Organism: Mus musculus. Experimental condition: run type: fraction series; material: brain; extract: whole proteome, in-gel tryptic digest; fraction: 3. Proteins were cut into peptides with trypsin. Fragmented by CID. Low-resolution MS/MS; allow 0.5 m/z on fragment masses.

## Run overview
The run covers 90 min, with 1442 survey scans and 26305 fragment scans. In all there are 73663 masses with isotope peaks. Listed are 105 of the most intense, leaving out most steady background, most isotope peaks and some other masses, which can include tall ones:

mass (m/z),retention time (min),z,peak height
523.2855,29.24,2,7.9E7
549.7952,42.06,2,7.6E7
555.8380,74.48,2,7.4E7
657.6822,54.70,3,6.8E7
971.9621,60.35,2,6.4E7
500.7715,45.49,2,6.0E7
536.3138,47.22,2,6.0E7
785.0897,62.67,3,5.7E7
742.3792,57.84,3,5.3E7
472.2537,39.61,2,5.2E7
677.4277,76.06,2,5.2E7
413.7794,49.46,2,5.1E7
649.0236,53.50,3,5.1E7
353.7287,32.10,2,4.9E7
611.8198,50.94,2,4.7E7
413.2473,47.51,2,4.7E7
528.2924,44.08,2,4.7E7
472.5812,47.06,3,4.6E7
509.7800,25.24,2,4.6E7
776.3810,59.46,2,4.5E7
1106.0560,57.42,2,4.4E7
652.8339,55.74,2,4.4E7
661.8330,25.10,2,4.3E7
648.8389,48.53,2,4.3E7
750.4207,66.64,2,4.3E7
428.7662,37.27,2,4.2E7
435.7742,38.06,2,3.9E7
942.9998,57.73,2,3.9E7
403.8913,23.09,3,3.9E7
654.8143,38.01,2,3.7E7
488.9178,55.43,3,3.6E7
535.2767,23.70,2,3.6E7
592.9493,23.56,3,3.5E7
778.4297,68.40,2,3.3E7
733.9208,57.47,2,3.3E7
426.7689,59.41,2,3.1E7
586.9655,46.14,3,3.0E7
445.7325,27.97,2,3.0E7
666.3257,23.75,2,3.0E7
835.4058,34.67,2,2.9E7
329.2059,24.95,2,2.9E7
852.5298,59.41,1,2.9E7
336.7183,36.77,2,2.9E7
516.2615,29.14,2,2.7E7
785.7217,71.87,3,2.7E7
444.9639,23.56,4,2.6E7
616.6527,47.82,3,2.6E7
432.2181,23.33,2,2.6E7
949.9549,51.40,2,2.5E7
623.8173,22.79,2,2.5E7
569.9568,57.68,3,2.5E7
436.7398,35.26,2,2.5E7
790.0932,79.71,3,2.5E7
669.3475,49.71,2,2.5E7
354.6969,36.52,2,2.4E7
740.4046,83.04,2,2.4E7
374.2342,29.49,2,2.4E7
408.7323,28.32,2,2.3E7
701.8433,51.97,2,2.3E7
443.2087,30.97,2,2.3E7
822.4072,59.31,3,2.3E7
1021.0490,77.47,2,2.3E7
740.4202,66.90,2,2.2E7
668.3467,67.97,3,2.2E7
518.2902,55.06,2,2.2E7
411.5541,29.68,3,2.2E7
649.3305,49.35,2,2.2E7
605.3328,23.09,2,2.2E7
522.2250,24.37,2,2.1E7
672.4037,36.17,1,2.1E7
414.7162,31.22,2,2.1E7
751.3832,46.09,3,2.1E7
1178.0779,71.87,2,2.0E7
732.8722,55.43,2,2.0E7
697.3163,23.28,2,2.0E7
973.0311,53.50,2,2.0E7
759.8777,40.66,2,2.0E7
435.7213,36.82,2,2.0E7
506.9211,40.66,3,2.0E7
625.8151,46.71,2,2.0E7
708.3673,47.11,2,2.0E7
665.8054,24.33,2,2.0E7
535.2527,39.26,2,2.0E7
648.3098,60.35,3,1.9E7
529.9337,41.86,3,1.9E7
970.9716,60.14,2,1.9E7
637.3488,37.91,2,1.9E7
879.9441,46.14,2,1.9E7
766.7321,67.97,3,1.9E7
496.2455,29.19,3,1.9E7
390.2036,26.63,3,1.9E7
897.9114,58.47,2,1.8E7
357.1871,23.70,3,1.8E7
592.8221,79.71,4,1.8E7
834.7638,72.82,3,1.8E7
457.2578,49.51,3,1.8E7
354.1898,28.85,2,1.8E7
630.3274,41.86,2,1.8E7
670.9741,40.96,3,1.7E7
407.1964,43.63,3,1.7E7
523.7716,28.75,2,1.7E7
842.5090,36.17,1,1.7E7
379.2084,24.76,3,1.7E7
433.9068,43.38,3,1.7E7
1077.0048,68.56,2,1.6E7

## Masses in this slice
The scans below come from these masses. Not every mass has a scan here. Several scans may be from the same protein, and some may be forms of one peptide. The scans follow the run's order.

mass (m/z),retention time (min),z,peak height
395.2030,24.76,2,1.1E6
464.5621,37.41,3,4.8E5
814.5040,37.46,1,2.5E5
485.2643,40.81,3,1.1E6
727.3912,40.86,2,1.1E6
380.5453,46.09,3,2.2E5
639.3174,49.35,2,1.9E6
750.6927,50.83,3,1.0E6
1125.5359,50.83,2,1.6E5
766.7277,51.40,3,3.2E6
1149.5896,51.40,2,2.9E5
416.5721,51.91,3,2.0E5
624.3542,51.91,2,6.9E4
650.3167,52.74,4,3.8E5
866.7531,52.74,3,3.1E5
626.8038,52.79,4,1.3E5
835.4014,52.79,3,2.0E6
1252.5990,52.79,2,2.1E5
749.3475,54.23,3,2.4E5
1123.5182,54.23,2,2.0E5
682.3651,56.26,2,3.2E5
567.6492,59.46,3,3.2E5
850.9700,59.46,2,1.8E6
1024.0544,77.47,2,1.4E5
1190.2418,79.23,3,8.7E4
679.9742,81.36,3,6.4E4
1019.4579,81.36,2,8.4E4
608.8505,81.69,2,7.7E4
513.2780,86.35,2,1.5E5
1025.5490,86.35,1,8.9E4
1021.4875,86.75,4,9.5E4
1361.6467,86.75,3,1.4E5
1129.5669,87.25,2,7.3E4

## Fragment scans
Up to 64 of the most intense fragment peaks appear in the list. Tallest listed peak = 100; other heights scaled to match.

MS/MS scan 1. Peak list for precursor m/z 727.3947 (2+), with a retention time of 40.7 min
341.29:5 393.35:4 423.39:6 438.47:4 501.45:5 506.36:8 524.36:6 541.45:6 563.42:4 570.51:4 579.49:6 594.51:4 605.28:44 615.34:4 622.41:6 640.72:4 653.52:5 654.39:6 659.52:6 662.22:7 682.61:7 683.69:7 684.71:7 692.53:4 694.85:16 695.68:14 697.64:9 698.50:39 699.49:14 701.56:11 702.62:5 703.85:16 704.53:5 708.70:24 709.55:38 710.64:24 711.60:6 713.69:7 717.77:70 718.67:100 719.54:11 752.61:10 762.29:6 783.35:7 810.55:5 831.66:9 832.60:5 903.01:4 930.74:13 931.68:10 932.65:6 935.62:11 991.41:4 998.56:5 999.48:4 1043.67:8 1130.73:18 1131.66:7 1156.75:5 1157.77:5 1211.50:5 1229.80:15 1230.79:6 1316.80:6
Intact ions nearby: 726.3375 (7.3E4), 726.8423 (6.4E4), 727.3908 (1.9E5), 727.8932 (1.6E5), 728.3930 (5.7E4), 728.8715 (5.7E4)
Assignments:
* 501.45 = y5
* 831.66 = y8 +ESN
* 930.74 = y9 +V
* 1043.67 = y10 +I
* 1130.73 = y11 +S
* 1229.80 = y12 +V
* 1316.80 = y13 +S
* 524.36 = b5
* 752.61 = b7 +VE
* 393.35 = b4-H2O
* 506.36 = b5-H2O
* 605.28 = b6-H2O
* 935.62 = b9-H2O
* 718.67 = p-H2O^2+
* 832.60 = y8 iso1
* 931.68 = y9 iso1
* 1131.66 = y11 iso1
* 1230.79 = y12 iso1
Best hit: HSVSIVESNLGVGR, almost certain, 99%
Source protein: Rap guanine nucleotide exchange factor 2 (Rapgef2, Q8CHG7)

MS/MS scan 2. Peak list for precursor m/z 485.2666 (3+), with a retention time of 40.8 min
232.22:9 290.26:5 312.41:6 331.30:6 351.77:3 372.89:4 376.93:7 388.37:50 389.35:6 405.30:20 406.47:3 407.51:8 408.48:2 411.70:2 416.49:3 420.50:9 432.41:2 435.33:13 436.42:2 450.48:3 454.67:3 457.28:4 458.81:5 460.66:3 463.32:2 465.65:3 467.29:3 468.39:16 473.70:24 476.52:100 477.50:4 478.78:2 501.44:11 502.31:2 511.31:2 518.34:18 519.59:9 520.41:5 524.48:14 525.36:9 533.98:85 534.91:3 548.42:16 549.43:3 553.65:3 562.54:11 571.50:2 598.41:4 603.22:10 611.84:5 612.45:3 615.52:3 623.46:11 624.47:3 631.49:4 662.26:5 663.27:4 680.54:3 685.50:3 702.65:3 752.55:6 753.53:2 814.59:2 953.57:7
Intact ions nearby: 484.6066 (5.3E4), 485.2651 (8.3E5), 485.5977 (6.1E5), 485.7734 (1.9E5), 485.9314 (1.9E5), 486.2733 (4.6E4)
Same neutral mass as scan 1, at another charge and at about the same time. Recurring here: scan 1's b5, b7 and y5.
Assignments:
* 232.22 = y2 +GR
* 331.30 = y3 +V
* 388.37 = y4 +G
* 501.44 = y5 +L
* 351.77 = y7^2+ +SN
* 416.49 = y8^2+ +E
* 524.48 = b5
* 623.46 = b6 +V
* 752.55 = b7 +E
* 376.93 = b7^2+
* 420.50 = b8^2+ +S
* 953.57 = b9 +N
* 533.98 = b10^2+ +L
* 562.54 = b11^2+ +G
* 598.41 = y6-NH3
* 685.50 = y7-NH3
* 407.51 = y8-H2O^2+
* 468.39 = b9-H2O^2+
* 389.35 = y4 iso1
* 502.31 = y5 iso1
* 624.47 = b6 iso1
* 753.53 = b7 iso1
Best hit: HSVSIVESNLGVGR, highly likely, 90%
Source protein: Rap guanine nucleotide exchange factor 2 (Rapgef2, Q8CHG7)

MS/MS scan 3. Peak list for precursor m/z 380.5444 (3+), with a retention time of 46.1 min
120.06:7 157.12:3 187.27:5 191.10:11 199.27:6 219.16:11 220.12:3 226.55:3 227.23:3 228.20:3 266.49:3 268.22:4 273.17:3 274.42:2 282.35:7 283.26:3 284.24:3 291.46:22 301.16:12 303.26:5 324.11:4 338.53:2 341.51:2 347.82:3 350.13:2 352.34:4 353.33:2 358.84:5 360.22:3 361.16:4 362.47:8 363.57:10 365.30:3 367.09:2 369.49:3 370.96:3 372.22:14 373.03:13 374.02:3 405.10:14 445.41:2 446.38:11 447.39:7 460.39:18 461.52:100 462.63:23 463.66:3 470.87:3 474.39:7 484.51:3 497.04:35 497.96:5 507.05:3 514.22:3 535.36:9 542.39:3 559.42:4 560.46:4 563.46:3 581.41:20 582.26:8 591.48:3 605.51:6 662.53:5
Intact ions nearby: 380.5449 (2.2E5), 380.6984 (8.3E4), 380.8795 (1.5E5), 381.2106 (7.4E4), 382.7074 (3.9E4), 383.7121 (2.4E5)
Assignments:
* 581.41 = y5
* 291.46 = y5^2+
* 405.10 = y7^2+ +NI
* 461.52 = y8^2+ +I
* 497.04 = y9^2+ +A
* 219.16 = b2 +FA
* 446.38 = b4 +IN
* 559.42 = b5 +I
* 191.10 = a2
* 582.26 = y5 iso1
Best hit: FAINIPEAHK, almost certain, 99%
Source protein: E3 ubiquitin-protein ligase listerin (Ltn1, Q6A009)

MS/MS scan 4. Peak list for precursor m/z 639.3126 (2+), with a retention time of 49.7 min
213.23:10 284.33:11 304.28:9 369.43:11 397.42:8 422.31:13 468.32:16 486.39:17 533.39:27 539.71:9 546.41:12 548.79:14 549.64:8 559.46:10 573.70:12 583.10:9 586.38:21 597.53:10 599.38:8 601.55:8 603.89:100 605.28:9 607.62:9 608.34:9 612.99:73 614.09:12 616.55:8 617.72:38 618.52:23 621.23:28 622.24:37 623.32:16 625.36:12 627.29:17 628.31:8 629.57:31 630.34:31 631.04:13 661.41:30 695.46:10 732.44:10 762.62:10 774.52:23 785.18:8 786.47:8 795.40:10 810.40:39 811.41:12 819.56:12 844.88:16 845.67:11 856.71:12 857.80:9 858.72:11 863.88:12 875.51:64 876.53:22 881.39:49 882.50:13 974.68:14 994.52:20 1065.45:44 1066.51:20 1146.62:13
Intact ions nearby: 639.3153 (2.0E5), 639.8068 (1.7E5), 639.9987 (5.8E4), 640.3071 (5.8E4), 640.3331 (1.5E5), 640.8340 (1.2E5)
Assignments:
* 422.31 = y3 +C(+57.02)DK
* 695.46 = y5 +C(+57.02)L
* 810.40 = y6 +D
* 881.39 = y7 +A
* 994.52 = y8 +L
* 1065.45 = y9 +A
* 533.39 = y9^2+
* 213.23 = b2 +LV
* 284.33 = b3 +A
* 397.42 = b4 +L
* 468.32 = b5 +A
* 369.43 = a4
* 583.10 = y10^2+ or b6
* 811.41 = y6 iso1
* 882.50 = y7 iso1
* 1066.51 = y9 iso1
Best hit: LVALADC(+57.02)LC(+57.02)DK, almost certain, 99%
Source protein: E3 ubiquitin-protein ligase listerin (Ltn1, Q6A009)

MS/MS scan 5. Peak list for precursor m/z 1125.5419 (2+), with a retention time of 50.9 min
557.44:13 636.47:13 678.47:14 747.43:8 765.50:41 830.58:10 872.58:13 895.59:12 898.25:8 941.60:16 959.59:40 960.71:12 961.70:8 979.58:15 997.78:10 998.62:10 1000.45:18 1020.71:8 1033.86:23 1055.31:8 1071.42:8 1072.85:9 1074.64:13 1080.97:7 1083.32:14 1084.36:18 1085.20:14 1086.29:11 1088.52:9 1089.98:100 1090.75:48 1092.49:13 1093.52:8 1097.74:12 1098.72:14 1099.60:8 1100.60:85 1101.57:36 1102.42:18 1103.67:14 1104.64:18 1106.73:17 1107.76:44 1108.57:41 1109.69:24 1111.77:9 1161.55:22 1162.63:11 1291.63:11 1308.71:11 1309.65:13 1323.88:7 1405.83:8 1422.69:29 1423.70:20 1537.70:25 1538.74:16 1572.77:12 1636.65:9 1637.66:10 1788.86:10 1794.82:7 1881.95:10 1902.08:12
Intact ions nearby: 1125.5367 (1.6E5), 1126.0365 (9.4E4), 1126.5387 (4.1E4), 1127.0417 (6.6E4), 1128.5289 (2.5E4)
Assignments:
* 678.47 = y6
* 872.58 = y8 +GH
* 959.59 = y9 +S
* 1074.64 = y10 +D
* 1161.55 = y11 +S
* 1308.71 = y12 +F
* 1422.69 = y13 +N
* 1537.70 = y14 +D
* 1636.65 = y15 +V
* 1794.82 = y17 +GT
* 898.25 = y17^2+
* 1881.95 = y18 +S
* 941.60 = y18^2+
* 1089.98 = y21^2+ +LAL
* 1291.63 = b13
* 1572.77 = b16 +SGH
* 830.58 = b17^2+ +S
* 1788.86 = b18 +E
* 1902.08 = b19 +I
* 1405.83 = y13-NH3
* 1080.97 = y21-H2O^2+
* 1071.42 = b11-H2O
* 960.71 = y9 iso1
* 1162.63 = y11 iso1
* 1423.70 = y13 iso1
* 1538.74 = y14 iso1
* 1637.66 = y15 iso1
Best hit: ALALSGTVDNFSDSGHSEISSR, almost certain, 99%
Source protein: Rap guanine nucleotide exchange factor 2 (Rapgef2, Q8CHG7)

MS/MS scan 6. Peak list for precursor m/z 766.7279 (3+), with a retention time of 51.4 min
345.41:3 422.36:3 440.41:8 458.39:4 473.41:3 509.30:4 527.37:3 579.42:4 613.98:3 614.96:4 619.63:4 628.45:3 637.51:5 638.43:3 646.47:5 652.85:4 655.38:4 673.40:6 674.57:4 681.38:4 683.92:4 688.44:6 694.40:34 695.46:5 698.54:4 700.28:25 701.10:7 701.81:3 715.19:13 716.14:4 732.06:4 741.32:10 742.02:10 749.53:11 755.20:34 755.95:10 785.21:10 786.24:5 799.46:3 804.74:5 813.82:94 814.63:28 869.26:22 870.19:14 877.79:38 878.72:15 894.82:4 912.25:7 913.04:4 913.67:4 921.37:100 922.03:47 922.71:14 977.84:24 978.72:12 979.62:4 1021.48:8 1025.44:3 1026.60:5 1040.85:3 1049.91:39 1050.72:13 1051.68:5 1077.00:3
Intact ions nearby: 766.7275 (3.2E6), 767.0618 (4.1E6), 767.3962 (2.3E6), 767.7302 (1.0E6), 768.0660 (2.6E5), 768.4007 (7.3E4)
Assignments:
* 1025.44 = y10
* 741.32 = y15^2+
* 785.21 = y16^2+ +S
* 813.82 = y17^2+ +G
* 877.79 = y18^2+ +Q
* 921.37 = y19^2+ +S
* 977.84 = y20^2+ +L
* 1049.91 = y22^2+ +GS
* 700.28 = y22^3+
* 458.39 = b5
* 673.40 = b7 +SQ
* 527.37 = b6-H2O
* 655.38 = b7-H2O
* 799.46 = b9-H2O
Best hit: SLGSLSQGSANATVLDVAQTGGHK, almost certain, 99%
Source protein: Rap guanine nucleotide exchange factor 2 (Rapgef2, Q8CHG7)

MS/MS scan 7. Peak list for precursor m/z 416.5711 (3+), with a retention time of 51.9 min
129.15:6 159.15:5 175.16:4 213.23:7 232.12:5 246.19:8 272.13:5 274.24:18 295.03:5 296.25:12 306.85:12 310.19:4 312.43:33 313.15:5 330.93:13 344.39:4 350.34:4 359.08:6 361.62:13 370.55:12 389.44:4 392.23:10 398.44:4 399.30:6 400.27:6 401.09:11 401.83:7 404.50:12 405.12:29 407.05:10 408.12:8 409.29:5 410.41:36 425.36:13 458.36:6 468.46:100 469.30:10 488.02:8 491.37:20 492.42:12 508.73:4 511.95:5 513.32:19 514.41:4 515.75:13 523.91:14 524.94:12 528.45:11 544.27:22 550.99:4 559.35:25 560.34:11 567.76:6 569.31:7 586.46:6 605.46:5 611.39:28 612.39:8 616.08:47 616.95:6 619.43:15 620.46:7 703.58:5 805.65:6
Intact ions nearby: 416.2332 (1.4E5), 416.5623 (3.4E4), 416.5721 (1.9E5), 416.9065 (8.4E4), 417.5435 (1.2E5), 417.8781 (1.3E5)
Assignments:
* 175.16 = y1 +R
* 312.43 = y2 +H
* 425.36 = y3 +L
* 611.39 = y4 +W
* 370.55 = y5^2+ +Q
* 468.46 = y7^2+ +PV
* 313.15 = b3 +QAL
* 410.41 = b4 +P
* 296.25 = b3-NH3
* 491.37 = b5-H2O
* 619.43 = b6-H2O
* 528.45 = b9-H2O^2+
* 159.15 = imm W
* 612.39 = y4 iso1
Best hit: QALPVQWLHR, almost certain, 99%
Source protein: E3 ubiquitin-protein ligase listerin (Ltn1, Q6A009)

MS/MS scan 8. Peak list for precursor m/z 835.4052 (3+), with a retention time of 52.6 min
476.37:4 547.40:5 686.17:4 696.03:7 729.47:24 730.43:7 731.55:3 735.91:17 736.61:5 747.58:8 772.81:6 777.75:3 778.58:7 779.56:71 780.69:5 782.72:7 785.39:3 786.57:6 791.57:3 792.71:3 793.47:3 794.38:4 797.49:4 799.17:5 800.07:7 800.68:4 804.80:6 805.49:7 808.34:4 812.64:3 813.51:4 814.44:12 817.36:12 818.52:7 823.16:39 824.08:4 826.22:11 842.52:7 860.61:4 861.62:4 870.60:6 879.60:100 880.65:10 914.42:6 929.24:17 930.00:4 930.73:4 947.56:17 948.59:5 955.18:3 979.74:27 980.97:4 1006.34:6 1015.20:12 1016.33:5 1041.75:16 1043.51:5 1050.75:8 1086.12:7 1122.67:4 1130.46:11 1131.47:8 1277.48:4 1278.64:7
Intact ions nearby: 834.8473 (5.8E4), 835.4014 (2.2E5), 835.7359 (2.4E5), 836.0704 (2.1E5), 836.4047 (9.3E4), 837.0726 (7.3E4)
Assignments:
* 814.44 = y7
* 735.91 = y13^2+
* 779.56 = y14^2+ +S
* 823.16 = y15^2+ +S
* 879.60 = y16^2+ +I
* 929.24 = y17^2+ +V
* 979.74 = y18^2+ +T
* 1015.20 = y19^2+ +A
* 1050.75 = y20^2+ +A
* 1086.12 = y21^2+ +A
* 476.37 = b5
* 547.40 = b6 +A
* 747.58 = b8 +TV
* 860.61 = b9 +I
* 947.56 = b10 +S
* 1041.75 = y20-H2O^2+
* 729.47 = b8-H2O
* 842.52 = b9-H2O
* 730.43 = b8-H2O iso1
* 948.59 = b10 iso1
Best hit: GLYAAATVISSPSTEELSHDQGDR, almost certain, 99%
Source protein: Rap guanine nucleotide exchange factor 2 (Rapgef2, Q8CHG7)

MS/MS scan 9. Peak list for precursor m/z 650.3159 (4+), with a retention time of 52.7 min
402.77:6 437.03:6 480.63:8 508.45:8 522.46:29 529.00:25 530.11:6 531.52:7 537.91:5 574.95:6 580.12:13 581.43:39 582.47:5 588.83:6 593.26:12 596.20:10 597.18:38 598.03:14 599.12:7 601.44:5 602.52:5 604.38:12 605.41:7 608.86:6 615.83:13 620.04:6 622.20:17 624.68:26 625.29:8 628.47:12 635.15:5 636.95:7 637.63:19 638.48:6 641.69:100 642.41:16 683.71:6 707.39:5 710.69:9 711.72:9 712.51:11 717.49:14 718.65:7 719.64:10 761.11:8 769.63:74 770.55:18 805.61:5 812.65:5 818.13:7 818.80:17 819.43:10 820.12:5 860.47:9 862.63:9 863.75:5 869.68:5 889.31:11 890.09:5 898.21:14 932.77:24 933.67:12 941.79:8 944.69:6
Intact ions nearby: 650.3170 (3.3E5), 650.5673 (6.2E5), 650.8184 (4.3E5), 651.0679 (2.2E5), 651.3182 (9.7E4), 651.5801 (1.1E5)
Assignments:
* 581.43 = y11^2+
* 769.63 = y14^2+ +DNF
* 818.80 = y15^2+ +V
* 898.21 = y17^2+ +GT
* 604.38 = b6
* 717.49 = b7 +L
* 588.83 = b12^2+
* 719.64 = b14^2+ +NF
* 718.65 = b7 iso1
Best hit: KGYALALSGTVDNFSDSGHSEISSR, almost certain, 99%
Source protein: Rap guanine nucleotide exchange factor 2 (Rapgef2, Q8CHG7)

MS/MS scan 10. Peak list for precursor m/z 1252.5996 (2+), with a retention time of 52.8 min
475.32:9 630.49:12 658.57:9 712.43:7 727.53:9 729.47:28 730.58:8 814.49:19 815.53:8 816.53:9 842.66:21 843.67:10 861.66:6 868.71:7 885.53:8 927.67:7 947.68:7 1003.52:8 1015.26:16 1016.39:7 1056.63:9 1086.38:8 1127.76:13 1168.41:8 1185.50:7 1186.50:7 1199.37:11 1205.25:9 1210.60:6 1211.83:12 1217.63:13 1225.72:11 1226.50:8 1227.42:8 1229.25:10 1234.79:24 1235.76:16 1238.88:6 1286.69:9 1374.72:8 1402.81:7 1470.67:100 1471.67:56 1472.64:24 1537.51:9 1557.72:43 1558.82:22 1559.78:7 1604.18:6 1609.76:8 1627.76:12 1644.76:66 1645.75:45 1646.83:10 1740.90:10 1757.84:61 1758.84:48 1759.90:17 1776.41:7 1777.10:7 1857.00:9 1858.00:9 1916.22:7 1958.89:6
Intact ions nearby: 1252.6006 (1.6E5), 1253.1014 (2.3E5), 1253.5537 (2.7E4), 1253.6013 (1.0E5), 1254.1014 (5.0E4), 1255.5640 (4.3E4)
The same neutral mass as scan 8, at another charge and at about the same time. Recurring here: scan 8's b10, y7, y19^2+ and y21^2+.
Assignments:
* 475.32 = y4
* 814.49 = y7 +SHD
* 1056.63 = y9 +EL
* 1185.50 = y10 +E
* 1286.69 = y11 +T
* 1470.67 = y13 +PS
* 1557.72 = y14 +S
* 1644.76 = y15 +S
* 1757.84 = y16 +I
* 1857.00 = y17 +V
* 1015.26 = y19^2+ +AT
* 1086.38 = y21^2+ +AA
* 947.68 = b10
* 1168.41 = y10-NH3
* 1627.76 = y15-NH3
* 1740.90 = y16-NH3
* 630.49 = b7-H2O
* 729.47 = b8-H2O
* 842.66 = b9-H2O
* 730.58 = b8-H2O iso1
* 815.53 = y7 iso1
* 843.67 = b9-H2O iso1
* 1471.67 = y13 iso1
* 1558.82 = y14 iso1
* 1645.75 = y15 iso1
* 1758.84 = y16 iso1
* 1858.00 = y17 iso1
Best hit: GLYAAATVISSPSTEELSHDQGDR, almost certain, 99%
Source protein: Rap guanine nucleotide exchange factor 2 (Rapgef2, Q8CHG7)

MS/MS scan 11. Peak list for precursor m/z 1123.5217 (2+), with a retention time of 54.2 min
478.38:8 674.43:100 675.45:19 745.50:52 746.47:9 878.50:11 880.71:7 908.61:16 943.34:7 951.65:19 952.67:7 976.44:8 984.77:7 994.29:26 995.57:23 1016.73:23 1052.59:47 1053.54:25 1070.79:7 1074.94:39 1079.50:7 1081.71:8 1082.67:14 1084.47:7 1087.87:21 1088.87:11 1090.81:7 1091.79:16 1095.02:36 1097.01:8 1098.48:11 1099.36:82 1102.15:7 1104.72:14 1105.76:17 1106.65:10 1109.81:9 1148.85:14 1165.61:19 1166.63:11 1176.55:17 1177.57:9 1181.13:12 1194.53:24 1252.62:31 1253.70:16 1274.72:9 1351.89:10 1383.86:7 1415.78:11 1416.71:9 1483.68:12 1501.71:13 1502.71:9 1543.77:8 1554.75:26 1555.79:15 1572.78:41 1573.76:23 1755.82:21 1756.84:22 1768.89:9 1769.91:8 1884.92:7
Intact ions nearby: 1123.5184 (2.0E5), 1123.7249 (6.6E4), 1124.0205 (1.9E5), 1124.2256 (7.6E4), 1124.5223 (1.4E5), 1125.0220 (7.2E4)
Assignments:
* 478.38 = y4
* 674.43 = y6 +PV
* 745.50 = y7 +A
* 908.61 = y8 +Y
* 995.57 = y9 +S
* 1052.59 = y10 +G
* 1165.61 = y11 +L
* 1252.62 = y12 +S
* 1415.78 = y13 +Y
* 1543.77 = y14 +Q
* 1755.82 = y16 +PD
* 878.50 = y16^2+
* 1884.92 = y17 +E
* 1016.73 = y18^2+ +M(+15.99)
* 1194.53 = b10
* 1501.71 = b13 +GSY
* 1572.78 = b14 +A
* 1768.89 = b16 +PV
* 976.44 = b8-H2O
* 1176.55 = b10-H2O
* 1483.68 = b13-H2O
* 1554.75 = b14-H2O
* 675.45 = y6 iso1
* 746.47 = y7 iso1
* 1166.63 = y11 iso1
* 1253.70 = y12 iso1
* 1416.71 = y13 iso1
* 1502.71 = b13 iso1
* 1555.79 = b14-H2O iso1
* 1573.76 = b14 iso1
* 1756.84 = y16 iso1
* 1769.91 = b16 iso1
Best hit: TLM(+15.99)EPDQYSLGSYAPVSESR, almost certain, 99%
Source protein: Rap guanine nucleotide exchange factor 2 (Rapgef2, Q8CHG7)

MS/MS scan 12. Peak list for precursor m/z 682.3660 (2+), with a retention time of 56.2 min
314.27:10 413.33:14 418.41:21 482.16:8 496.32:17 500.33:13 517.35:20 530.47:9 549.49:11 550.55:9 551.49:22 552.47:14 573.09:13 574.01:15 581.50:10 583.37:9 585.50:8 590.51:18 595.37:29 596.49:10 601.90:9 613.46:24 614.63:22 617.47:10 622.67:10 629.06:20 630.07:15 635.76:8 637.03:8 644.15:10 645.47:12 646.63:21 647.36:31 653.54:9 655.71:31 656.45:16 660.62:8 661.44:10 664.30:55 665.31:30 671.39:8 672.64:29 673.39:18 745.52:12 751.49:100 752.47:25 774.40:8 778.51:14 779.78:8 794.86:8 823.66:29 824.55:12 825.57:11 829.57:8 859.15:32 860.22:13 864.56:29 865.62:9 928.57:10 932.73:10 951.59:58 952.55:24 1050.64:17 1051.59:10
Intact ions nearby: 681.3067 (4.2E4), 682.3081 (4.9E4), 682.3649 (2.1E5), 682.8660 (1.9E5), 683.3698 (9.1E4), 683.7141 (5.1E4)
Assignments:
* 418.41 = y3 +NER
* 517.35 = y4 +V
* 664.30 = y5 +F
* 751.49 = y6 +S
* 864.56 = y7 +I
* 951.59 = y8 +S
* 1050.64 = y9 +V
* 590.51 = y10^2+ +E
* 314.27 = b3 +LAE
* 413.33 = b4 +V
* 500.33 = b5 +S
* 613.46 = b6 +I
* 829.57 = b8-H2O
* 928.57 = b9-H2O
* 673.39 = p-H2O^2+
* 665.31 = y5 iso1
* 752.47 = y6 iso1
* 865.62 = y7 iso1
* 952.55 = y8 iso1
* 1051.59 = y9 iso1
Best hit: LAEVSISFVNER, almost certain, 99%
Source protein: E3 ubiquitin-protein ligase listerin (Ltn1, Q6A009)

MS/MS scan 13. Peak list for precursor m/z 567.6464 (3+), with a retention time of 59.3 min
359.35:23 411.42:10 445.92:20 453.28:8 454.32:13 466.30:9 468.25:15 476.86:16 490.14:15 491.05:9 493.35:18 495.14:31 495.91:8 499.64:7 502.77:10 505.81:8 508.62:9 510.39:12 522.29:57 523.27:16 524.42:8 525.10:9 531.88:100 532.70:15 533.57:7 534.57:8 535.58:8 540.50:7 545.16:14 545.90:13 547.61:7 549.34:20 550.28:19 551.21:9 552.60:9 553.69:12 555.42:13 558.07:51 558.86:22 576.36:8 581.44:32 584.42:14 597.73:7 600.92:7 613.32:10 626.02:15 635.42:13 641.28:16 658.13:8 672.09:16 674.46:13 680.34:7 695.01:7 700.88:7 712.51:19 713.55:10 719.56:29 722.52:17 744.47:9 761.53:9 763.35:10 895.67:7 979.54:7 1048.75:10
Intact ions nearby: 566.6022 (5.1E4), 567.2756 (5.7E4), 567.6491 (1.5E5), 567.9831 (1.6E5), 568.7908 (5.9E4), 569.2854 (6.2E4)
Assignments:
* 359.35 = y3 +PSR
* 522.29 = y4 +Y
* 635.42 = y5 +L
* 722.52 = y6 +S
* 495.14 = y9^2+ +PAV
* 545.16 = y10^2+ +V
* 613.32 = b6
* 712.51 = b7 +V
* 979.54 = b10 +PAV
* 672.09 = b13^2+ +SLY
* 581.44 = b12-H2O^2+
* 523.27 = y4 iso1
* 713.55 = b7 iso1
Best hit: VSQGLQVPAVSLYPSR, highly likely, 90%
Source protein: Rap guanine nucleotide exchange factor 2 (Rapgef2, Q8CHG7)

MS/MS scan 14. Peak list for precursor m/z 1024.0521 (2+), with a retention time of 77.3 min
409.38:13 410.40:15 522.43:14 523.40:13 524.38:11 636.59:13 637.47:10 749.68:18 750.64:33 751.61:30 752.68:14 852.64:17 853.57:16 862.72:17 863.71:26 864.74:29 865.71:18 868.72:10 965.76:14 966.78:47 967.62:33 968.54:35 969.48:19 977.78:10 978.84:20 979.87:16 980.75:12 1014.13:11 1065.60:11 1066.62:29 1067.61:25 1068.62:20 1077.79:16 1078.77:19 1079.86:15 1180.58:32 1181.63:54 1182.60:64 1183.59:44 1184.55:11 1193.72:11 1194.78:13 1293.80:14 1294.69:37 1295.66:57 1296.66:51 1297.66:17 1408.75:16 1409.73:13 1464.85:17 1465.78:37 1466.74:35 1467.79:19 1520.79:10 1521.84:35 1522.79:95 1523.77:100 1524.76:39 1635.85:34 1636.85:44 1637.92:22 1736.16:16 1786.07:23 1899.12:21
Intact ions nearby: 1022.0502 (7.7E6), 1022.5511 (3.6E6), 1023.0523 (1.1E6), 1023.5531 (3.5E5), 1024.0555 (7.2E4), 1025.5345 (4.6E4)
Assignments:
* 1523.77 = y14
* 1636.85 = y15 +I
* 852.64 = b8
* 1065.60 = b10-NH3
* 1786.07 = b17-H2O
* 1524.76 = y14 iso1
* 1637.92 = y15 iso1
Best hit: ISPIILNTVMTIMAAM(+15.99)SPK, about even, 50% / ISPIILNTVMTIM(+15.99)AAMSPK, about even, 40%
Source protein: Intermembrane lipid transfer protein VPS13C (Vps13c, Q8BX70)

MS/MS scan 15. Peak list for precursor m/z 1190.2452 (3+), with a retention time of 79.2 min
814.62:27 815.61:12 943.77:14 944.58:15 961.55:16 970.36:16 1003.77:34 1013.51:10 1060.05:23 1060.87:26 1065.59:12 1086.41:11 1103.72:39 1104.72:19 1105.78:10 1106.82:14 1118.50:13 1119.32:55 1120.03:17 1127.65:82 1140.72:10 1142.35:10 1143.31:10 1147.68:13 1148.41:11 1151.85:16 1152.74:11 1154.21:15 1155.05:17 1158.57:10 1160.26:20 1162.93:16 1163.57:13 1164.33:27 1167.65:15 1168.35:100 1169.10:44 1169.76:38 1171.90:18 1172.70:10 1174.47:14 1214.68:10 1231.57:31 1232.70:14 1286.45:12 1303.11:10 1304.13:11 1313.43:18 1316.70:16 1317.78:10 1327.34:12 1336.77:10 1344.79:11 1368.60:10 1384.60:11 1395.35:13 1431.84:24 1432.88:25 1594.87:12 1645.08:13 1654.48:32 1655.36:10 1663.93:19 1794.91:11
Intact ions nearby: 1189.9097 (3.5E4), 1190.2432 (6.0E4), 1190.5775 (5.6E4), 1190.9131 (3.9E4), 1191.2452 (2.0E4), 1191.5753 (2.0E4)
Assignments:
* 814.62 = y8
* 1103.72 = y10 +C(+57.02)E
* 1231.57 = y11 +Q
* 1344.79 = y12 +L
* 1431.84 = y13 +S
* 1174.47 = y21^2+
* 961.55 = b8
* 1336.77 = b11 +EMD
* 1594.87 = b13 +EE
* 1794.91 = b15 +SL
* 1169.10 = b20^2+
* 1313.43 = b22^2+ +QC(+57.02)
* 1214.68 = y11-NH3
* 1003.77 = b17-H2O^2+
* 1160.26 = b20-H2O^2+
* 1304.13 = y23^2+ or b22-H2O^2+
* 815.61 = y8 iso1
* 1104.72 = y10 iso1
* 1232.70 = y11 iso1
* 1432.88 = y13 iso1
Best hit: QYLSNLELEMDEESLQTLSLQC(+57.02)EPATSTLPK via the M+1 peak, highly likely, 90%
Source protein: Rap guanine nucleotide exchange factor 2 (Rapgef2, Q8CHG7)

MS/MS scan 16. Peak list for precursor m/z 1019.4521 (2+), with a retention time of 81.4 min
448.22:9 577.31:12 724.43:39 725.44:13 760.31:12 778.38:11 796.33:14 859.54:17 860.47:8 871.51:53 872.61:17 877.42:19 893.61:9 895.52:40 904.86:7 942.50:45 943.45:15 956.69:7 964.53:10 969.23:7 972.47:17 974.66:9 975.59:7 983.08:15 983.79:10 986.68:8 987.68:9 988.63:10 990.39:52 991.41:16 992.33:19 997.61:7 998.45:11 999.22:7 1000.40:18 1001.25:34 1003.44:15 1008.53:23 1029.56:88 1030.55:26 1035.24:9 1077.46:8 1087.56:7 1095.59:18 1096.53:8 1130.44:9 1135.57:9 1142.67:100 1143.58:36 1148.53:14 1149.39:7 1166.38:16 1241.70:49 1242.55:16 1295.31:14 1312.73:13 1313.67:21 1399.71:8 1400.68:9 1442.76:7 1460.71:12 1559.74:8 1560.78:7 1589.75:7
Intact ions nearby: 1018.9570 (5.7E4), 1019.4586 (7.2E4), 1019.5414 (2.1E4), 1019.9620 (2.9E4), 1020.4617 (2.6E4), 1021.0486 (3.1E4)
Assignments:
* 448.22 = y3 +C(+57.02)LR
* 577.31 = y4 +E
* 724.43 = y5 +F
* 871.51 = y6 +F
* 942.50 = y7 +A
* 1029.56 = y8 +S
* 1142.67 = y9 +I
* 1241.70 = y10 +V
* 1312.73 = y11 +A
* 1399.71 = y12 +S
* 1559.74 = y13 +C(+57.02)
* 796.33 = b8
* 895.52 = b9 +V
* 1008.53 = b10 +I
* 1095.59 = b11 +S
* 1313.67 = b13 +AF
* 1460.71 = b14 +F
* 1589.75 = b15 +E
* 778.38 = b8-H2O
* 877.42 = b9-H2O
* 1077.46 = b11-H2O
* 1148.53 = b12-H2O
* 1442.76 = b14-H2O
* 872.61 = y6 iso1
* 943.45 = y7 iso1
* 1030.55 = y8 iso1
* 1096.53 = b11 iso1
* 1143.58 = y9 iso1
* 1149.39 = b12-H2O iso1
* 1242.55 = y10 iso1
* 1400.68 = y12 iso1
* 1560.78 = y13 iso1
Best hit: SSSSEC(+57.02)SAVISAFFEC(+57.02)LR via the M+1 peak, highly likely, 90%
Source protein: E3 ubiquitin-protein ligase listerin (Ltn1, Q6A009)

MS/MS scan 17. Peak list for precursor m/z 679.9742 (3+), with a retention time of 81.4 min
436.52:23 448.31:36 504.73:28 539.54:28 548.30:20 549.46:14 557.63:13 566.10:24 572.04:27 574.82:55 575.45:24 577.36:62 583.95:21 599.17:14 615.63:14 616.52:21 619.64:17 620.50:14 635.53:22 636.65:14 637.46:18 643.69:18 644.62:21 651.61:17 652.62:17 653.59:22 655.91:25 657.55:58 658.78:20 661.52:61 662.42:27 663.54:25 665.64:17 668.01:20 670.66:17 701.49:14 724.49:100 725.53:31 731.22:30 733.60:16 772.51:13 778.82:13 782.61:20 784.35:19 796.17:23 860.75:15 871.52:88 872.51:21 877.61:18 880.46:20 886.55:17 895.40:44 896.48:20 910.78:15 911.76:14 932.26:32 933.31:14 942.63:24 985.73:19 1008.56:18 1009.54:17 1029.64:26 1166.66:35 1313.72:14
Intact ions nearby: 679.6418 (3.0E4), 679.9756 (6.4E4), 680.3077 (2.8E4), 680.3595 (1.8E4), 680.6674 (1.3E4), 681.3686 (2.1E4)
Assignments:
* 448.31 = y3 +C(+57.02)LR
* 577.36 = y4 +E
* 724.49 = y5 +F
* 871.52 = y6 +F
* 436.52 = y6^2+
* 942.63 = y7 +A
* 1029.64 = y8 +S
* 572.04 = y9^2+ +I
* 895.40 = b9
* 1008.56 = b10 +I
* 548.30 = b11^2+ +S
* 1166.66 = b12 +A
* 583.95 = b12^2+
* 1313.72 = b13 +F
* 731.22 = b14^2+ +F
* 539.54 = b11-H2O^2+
* 574.82 = b12-H2O^2+
* 932.26 = y16^2+ or b17^2+
* 725.53 = y5 iso1
* 872.51 = y6 iso1
* 896.48 = b9 iso1
Best hit: SSSSEC(+57.02)SAVISAFFEC(+57.02)LR via the M+1 peak, almost certain, 99%
Source protein: E3 ubiquitin-protein ligase listerin (Ltn1, Q6A009)

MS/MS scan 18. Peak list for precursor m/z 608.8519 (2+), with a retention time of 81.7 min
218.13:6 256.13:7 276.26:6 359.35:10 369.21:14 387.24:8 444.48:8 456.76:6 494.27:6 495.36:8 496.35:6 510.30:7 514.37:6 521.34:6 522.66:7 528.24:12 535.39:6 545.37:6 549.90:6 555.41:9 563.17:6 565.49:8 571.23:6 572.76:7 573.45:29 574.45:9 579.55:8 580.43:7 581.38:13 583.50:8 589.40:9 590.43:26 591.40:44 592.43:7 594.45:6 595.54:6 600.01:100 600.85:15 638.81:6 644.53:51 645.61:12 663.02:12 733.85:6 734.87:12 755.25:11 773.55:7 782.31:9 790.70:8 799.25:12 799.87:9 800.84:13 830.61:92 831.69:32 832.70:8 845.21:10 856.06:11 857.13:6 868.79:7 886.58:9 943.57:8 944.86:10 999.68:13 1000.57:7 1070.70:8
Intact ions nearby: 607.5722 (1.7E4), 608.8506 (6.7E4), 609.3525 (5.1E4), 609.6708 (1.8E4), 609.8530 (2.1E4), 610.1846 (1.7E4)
Assignments:
* 218.13 = y2 +AK
* 444.48 = y4 +II
* 644.53 = y6 +SL
* 830.61 = y7 +W
* 943.57 = y8 +L
* 387.24 = b4
* 573.45 = b5 +W
* 773.55 = b7 +SL
* 886.58 = b8 +I
* 999.68 = b9 +I
* 1070.70 = b10 +A
* 256.13 = b3-H2O
* 369.21 = b4-H2O
* 555.41 = b5-H2O
* 359.35 = a4
* 545.37 = a5
* 600.01 = p-H2O^2+
* 574.45 = b5 iso1
* 645.61 = y6 iso1
* 831.69 = y7 iso1
* 1000.57 = b9 iso1
Best hit: N(+0.98)GTLWSLIIAK, almost certain, 98%
Source protein: E3 ubiquitin-protein ligase listerin (Ltn1, Q6A009)

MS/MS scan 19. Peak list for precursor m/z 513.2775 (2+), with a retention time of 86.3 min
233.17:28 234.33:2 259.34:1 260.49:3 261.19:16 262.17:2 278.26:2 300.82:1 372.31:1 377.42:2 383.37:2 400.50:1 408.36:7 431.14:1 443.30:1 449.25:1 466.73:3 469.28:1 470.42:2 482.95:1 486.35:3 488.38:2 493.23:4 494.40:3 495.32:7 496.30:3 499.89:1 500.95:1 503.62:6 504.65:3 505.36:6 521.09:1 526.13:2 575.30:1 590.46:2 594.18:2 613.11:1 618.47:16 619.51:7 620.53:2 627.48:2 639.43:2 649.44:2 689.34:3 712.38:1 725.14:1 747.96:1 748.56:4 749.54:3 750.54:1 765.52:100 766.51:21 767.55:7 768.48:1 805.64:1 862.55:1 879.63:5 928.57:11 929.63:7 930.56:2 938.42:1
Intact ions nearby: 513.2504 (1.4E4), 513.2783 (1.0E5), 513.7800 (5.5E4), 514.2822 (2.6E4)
Assignments:
* 505.36 = y4
* 618.47 = y5 +I
* 765.52 = y6 +F
* 261.19 = b2 +YP
* 408.36 = b3 +F
* 879.63 = b7
* 748.56 = y6-NH3
* 233.17 = a2
* 619.51 = y5 iso1
* 749.54 = y6-NH3 iso1
* 766.51 = y6 iso1
Best hit: YPFIC(+57.02)VVK, almost certain, 98%
Source protein: Interleukin-1 receptor type 1 (Il1r1, P13504)

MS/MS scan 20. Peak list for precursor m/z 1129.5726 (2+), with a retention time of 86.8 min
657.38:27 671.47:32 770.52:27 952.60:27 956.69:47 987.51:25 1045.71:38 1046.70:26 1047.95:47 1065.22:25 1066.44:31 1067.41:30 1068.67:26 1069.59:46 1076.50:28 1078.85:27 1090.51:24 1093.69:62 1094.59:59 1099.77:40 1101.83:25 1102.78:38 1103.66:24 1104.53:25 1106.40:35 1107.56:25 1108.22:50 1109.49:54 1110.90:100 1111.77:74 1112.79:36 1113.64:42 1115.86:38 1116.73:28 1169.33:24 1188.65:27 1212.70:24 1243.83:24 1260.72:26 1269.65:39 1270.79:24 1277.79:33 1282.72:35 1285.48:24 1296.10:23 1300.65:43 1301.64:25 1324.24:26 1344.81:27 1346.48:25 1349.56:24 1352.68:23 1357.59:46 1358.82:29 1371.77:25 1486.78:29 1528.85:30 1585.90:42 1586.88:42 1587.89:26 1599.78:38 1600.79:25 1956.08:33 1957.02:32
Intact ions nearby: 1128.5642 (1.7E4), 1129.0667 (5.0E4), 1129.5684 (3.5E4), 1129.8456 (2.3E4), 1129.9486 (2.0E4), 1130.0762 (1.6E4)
Assignments:
* 1045.71 = y10
* 1099.77 = b9
* 1212.70 = b10 +L
* 1349.56 = b11 +H
* 1599.78 = y15 or b13
* 1046.70 = y10 iso1
Best hit: DEHFEKLTVLHYSGNVSGPK via the M+1 peak, less likely, 30%
Source protein: 480-kDa ankyrinG (Ank3, W6PPR4), if the peptide is right

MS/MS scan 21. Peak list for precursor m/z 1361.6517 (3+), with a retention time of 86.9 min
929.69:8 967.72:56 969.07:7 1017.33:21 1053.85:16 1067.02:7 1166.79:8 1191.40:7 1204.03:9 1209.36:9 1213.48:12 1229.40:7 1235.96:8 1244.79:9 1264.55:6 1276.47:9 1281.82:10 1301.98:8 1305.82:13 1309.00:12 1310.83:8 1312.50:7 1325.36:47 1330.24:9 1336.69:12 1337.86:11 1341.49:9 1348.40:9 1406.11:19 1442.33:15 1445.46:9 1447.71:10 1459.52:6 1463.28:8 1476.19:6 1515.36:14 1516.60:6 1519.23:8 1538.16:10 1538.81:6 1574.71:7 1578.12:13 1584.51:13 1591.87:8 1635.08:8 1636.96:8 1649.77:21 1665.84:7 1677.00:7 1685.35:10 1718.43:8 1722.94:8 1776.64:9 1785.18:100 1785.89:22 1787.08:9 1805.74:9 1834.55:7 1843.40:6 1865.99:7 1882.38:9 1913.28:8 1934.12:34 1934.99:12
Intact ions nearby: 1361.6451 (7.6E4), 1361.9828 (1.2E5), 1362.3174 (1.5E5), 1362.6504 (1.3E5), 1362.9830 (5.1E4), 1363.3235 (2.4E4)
Assignments:
* 1053.85 = y9
* 1166.79 = y10 +I
* 1281.82 = y11 +D
* 1538.81 = y14 +GAE
* 1934.12 = y18
* 967.72 = y18^2+
* 1476.19 = y28^2+
* 1578.12 = y30^2+ +GF
* 1785.18 = y34^2+
* 1834.55 = y35^2+ +V
* 929.69 = b9
* 1209.36 = b24^2+
* 1301.98 = b26^2+ +QG
* 1459.52 = b29^2+ +AED
* 1722.94 = b34^2+
* 1017.33 = y19^2+ or b20-H2O^2+
* 1934.99 = y18 iso1
Best hit: EQGTVPGFIGFGTSHSDLGYVPAVQGAEDIDSLVDSDFR, highly likely, 90%
Source protein: E3 ubiquitin-protein ligase listerin (Ltn1, Q6A009)

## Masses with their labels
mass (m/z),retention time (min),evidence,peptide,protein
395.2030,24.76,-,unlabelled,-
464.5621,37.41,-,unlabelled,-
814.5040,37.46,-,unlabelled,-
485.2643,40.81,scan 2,HSVSIVESNLGVGR,Rapgef2
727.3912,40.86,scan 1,HSVSIVESNLGVGR,Rapgef2
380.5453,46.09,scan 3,FAINIPEAHK,Ltn1
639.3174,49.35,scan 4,LVALADC(+57.02)LC(+57.02)DK,Ltn1
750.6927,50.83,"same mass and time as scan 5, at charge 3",ALALSGTVDNFSDSGHSEISSR,Rapgef2
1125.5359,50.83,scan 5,ALALSGTVDNFSDSGHSEISSR,Rapgef2
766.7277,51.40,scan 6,SLGSLSQGSANATVLDVAQTGGHK,Rapgef2
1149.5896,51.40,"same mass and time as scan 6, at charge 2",SLGSLSQGSANATVLDVAQTGGHK,Rapgef2
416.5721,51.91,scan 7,QALPVQWLHR,Ltn1
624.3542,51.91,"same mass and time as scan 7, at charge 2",QALPVQWLHR,Ltn1
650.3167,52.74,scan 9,KGYALALSGTVDNFSDSGHSEISSR,Rapgef2
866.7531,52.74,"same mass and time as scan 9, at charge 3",KGYALALSGTVDNFSDSGHSEISSR,Rapgef2
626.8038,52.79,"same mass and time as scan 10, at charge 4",GLYAAATVISSPSTEELSHDQGDR,Rapgef2
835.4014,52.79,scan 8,GLYAAATVISSPSTEELSHDQGDR,Rapgef2
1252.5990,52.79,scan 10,GLYAAATVISSPSTEELSHDQGDR,Rapgef2
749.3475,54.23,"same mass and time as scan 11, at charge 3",TLM(+15.99)EPDQYSLGSYAPVSESR,Rapgef2
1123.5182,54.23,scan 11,TLM(+15.99)EPDQYSLGSYAPVSESR,Rapgef2
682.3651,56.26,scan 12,LAEVSISFVNER,Ltn1
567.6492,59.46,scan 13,VSQGLQVPAVSLYPSR,Rapgef2
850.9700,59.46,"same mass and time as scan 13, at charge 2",VSQGLQVPAVSLYPSR,Rapgef2
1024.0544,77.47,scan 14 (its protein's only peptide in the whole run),ISPIILNTVMTIMAAM(+15.99)SPK (site uncertain),Vps13c (rests on one peptide)
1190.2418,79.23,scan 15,QYLSNLELEMDEESLQTLSLQC(+57.02)EPATSTLPK via the M+1 peak,Rapgef2
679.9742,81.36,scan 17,SSSSEC(+57.02)SAVISAFFEC(+57.02)LR via the M+1 peak,Ltn1
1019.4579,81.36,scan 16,SSSSEC(+57.02)SAVISAFFEC(+57.02)LR via the M+1 peak,Ltn1
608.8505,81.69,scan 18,N(+0.98)GTLWSLIIAK,Ltn1
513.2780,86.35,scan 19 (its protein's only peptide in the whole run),YPFIC(+57.02)VVK,Il1r1 (rests on one peptide)
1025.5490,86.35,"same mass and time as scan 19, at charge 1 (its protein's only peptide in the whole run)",YPFIC(+57.02)VVK,Il1r1 (rests on one peptide)
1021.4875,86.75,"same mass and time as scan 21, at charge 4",EQGTVPGFIGFGTSHSDLGYVPAVQGAEDIDSLVDSDFR,Ltn1
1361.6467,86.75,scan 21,EQGTVPGFIGFGTSHSDLGYVPAVQGAEDIDSLVDSDFR,Ltn1
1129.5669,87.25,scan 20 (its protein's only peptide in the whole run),DEHFEKLTVLHYSGNVSGPK via the M+1 peak (only a guess),"Ank3, if the peptide is right (rests on one peptide)"

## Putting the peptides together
- Scans 1, 2, 5, 6, 8, 9, 10, 11, 13 and 15: 8 peptides of Rap guanine nucleotide exchange factor 2 (Rapgef2, Q8CHG7). These scans cover residues 930-953, 979-1009, 1049-1064, 1126-1150, 1174-1187 and 1192-1235 of its 1496 residues.
- Scans 3, 4, 7, 12, 16, 17, 18 and 21: 7 peptides of E3 ubiquitin-protein ligase listerin (Ltn1, Q6A009). These scans cover residues 28-66, 400-417, 541-550, 597-608, 745-755, 958-967 and 1083-1093 of its 1767 residues.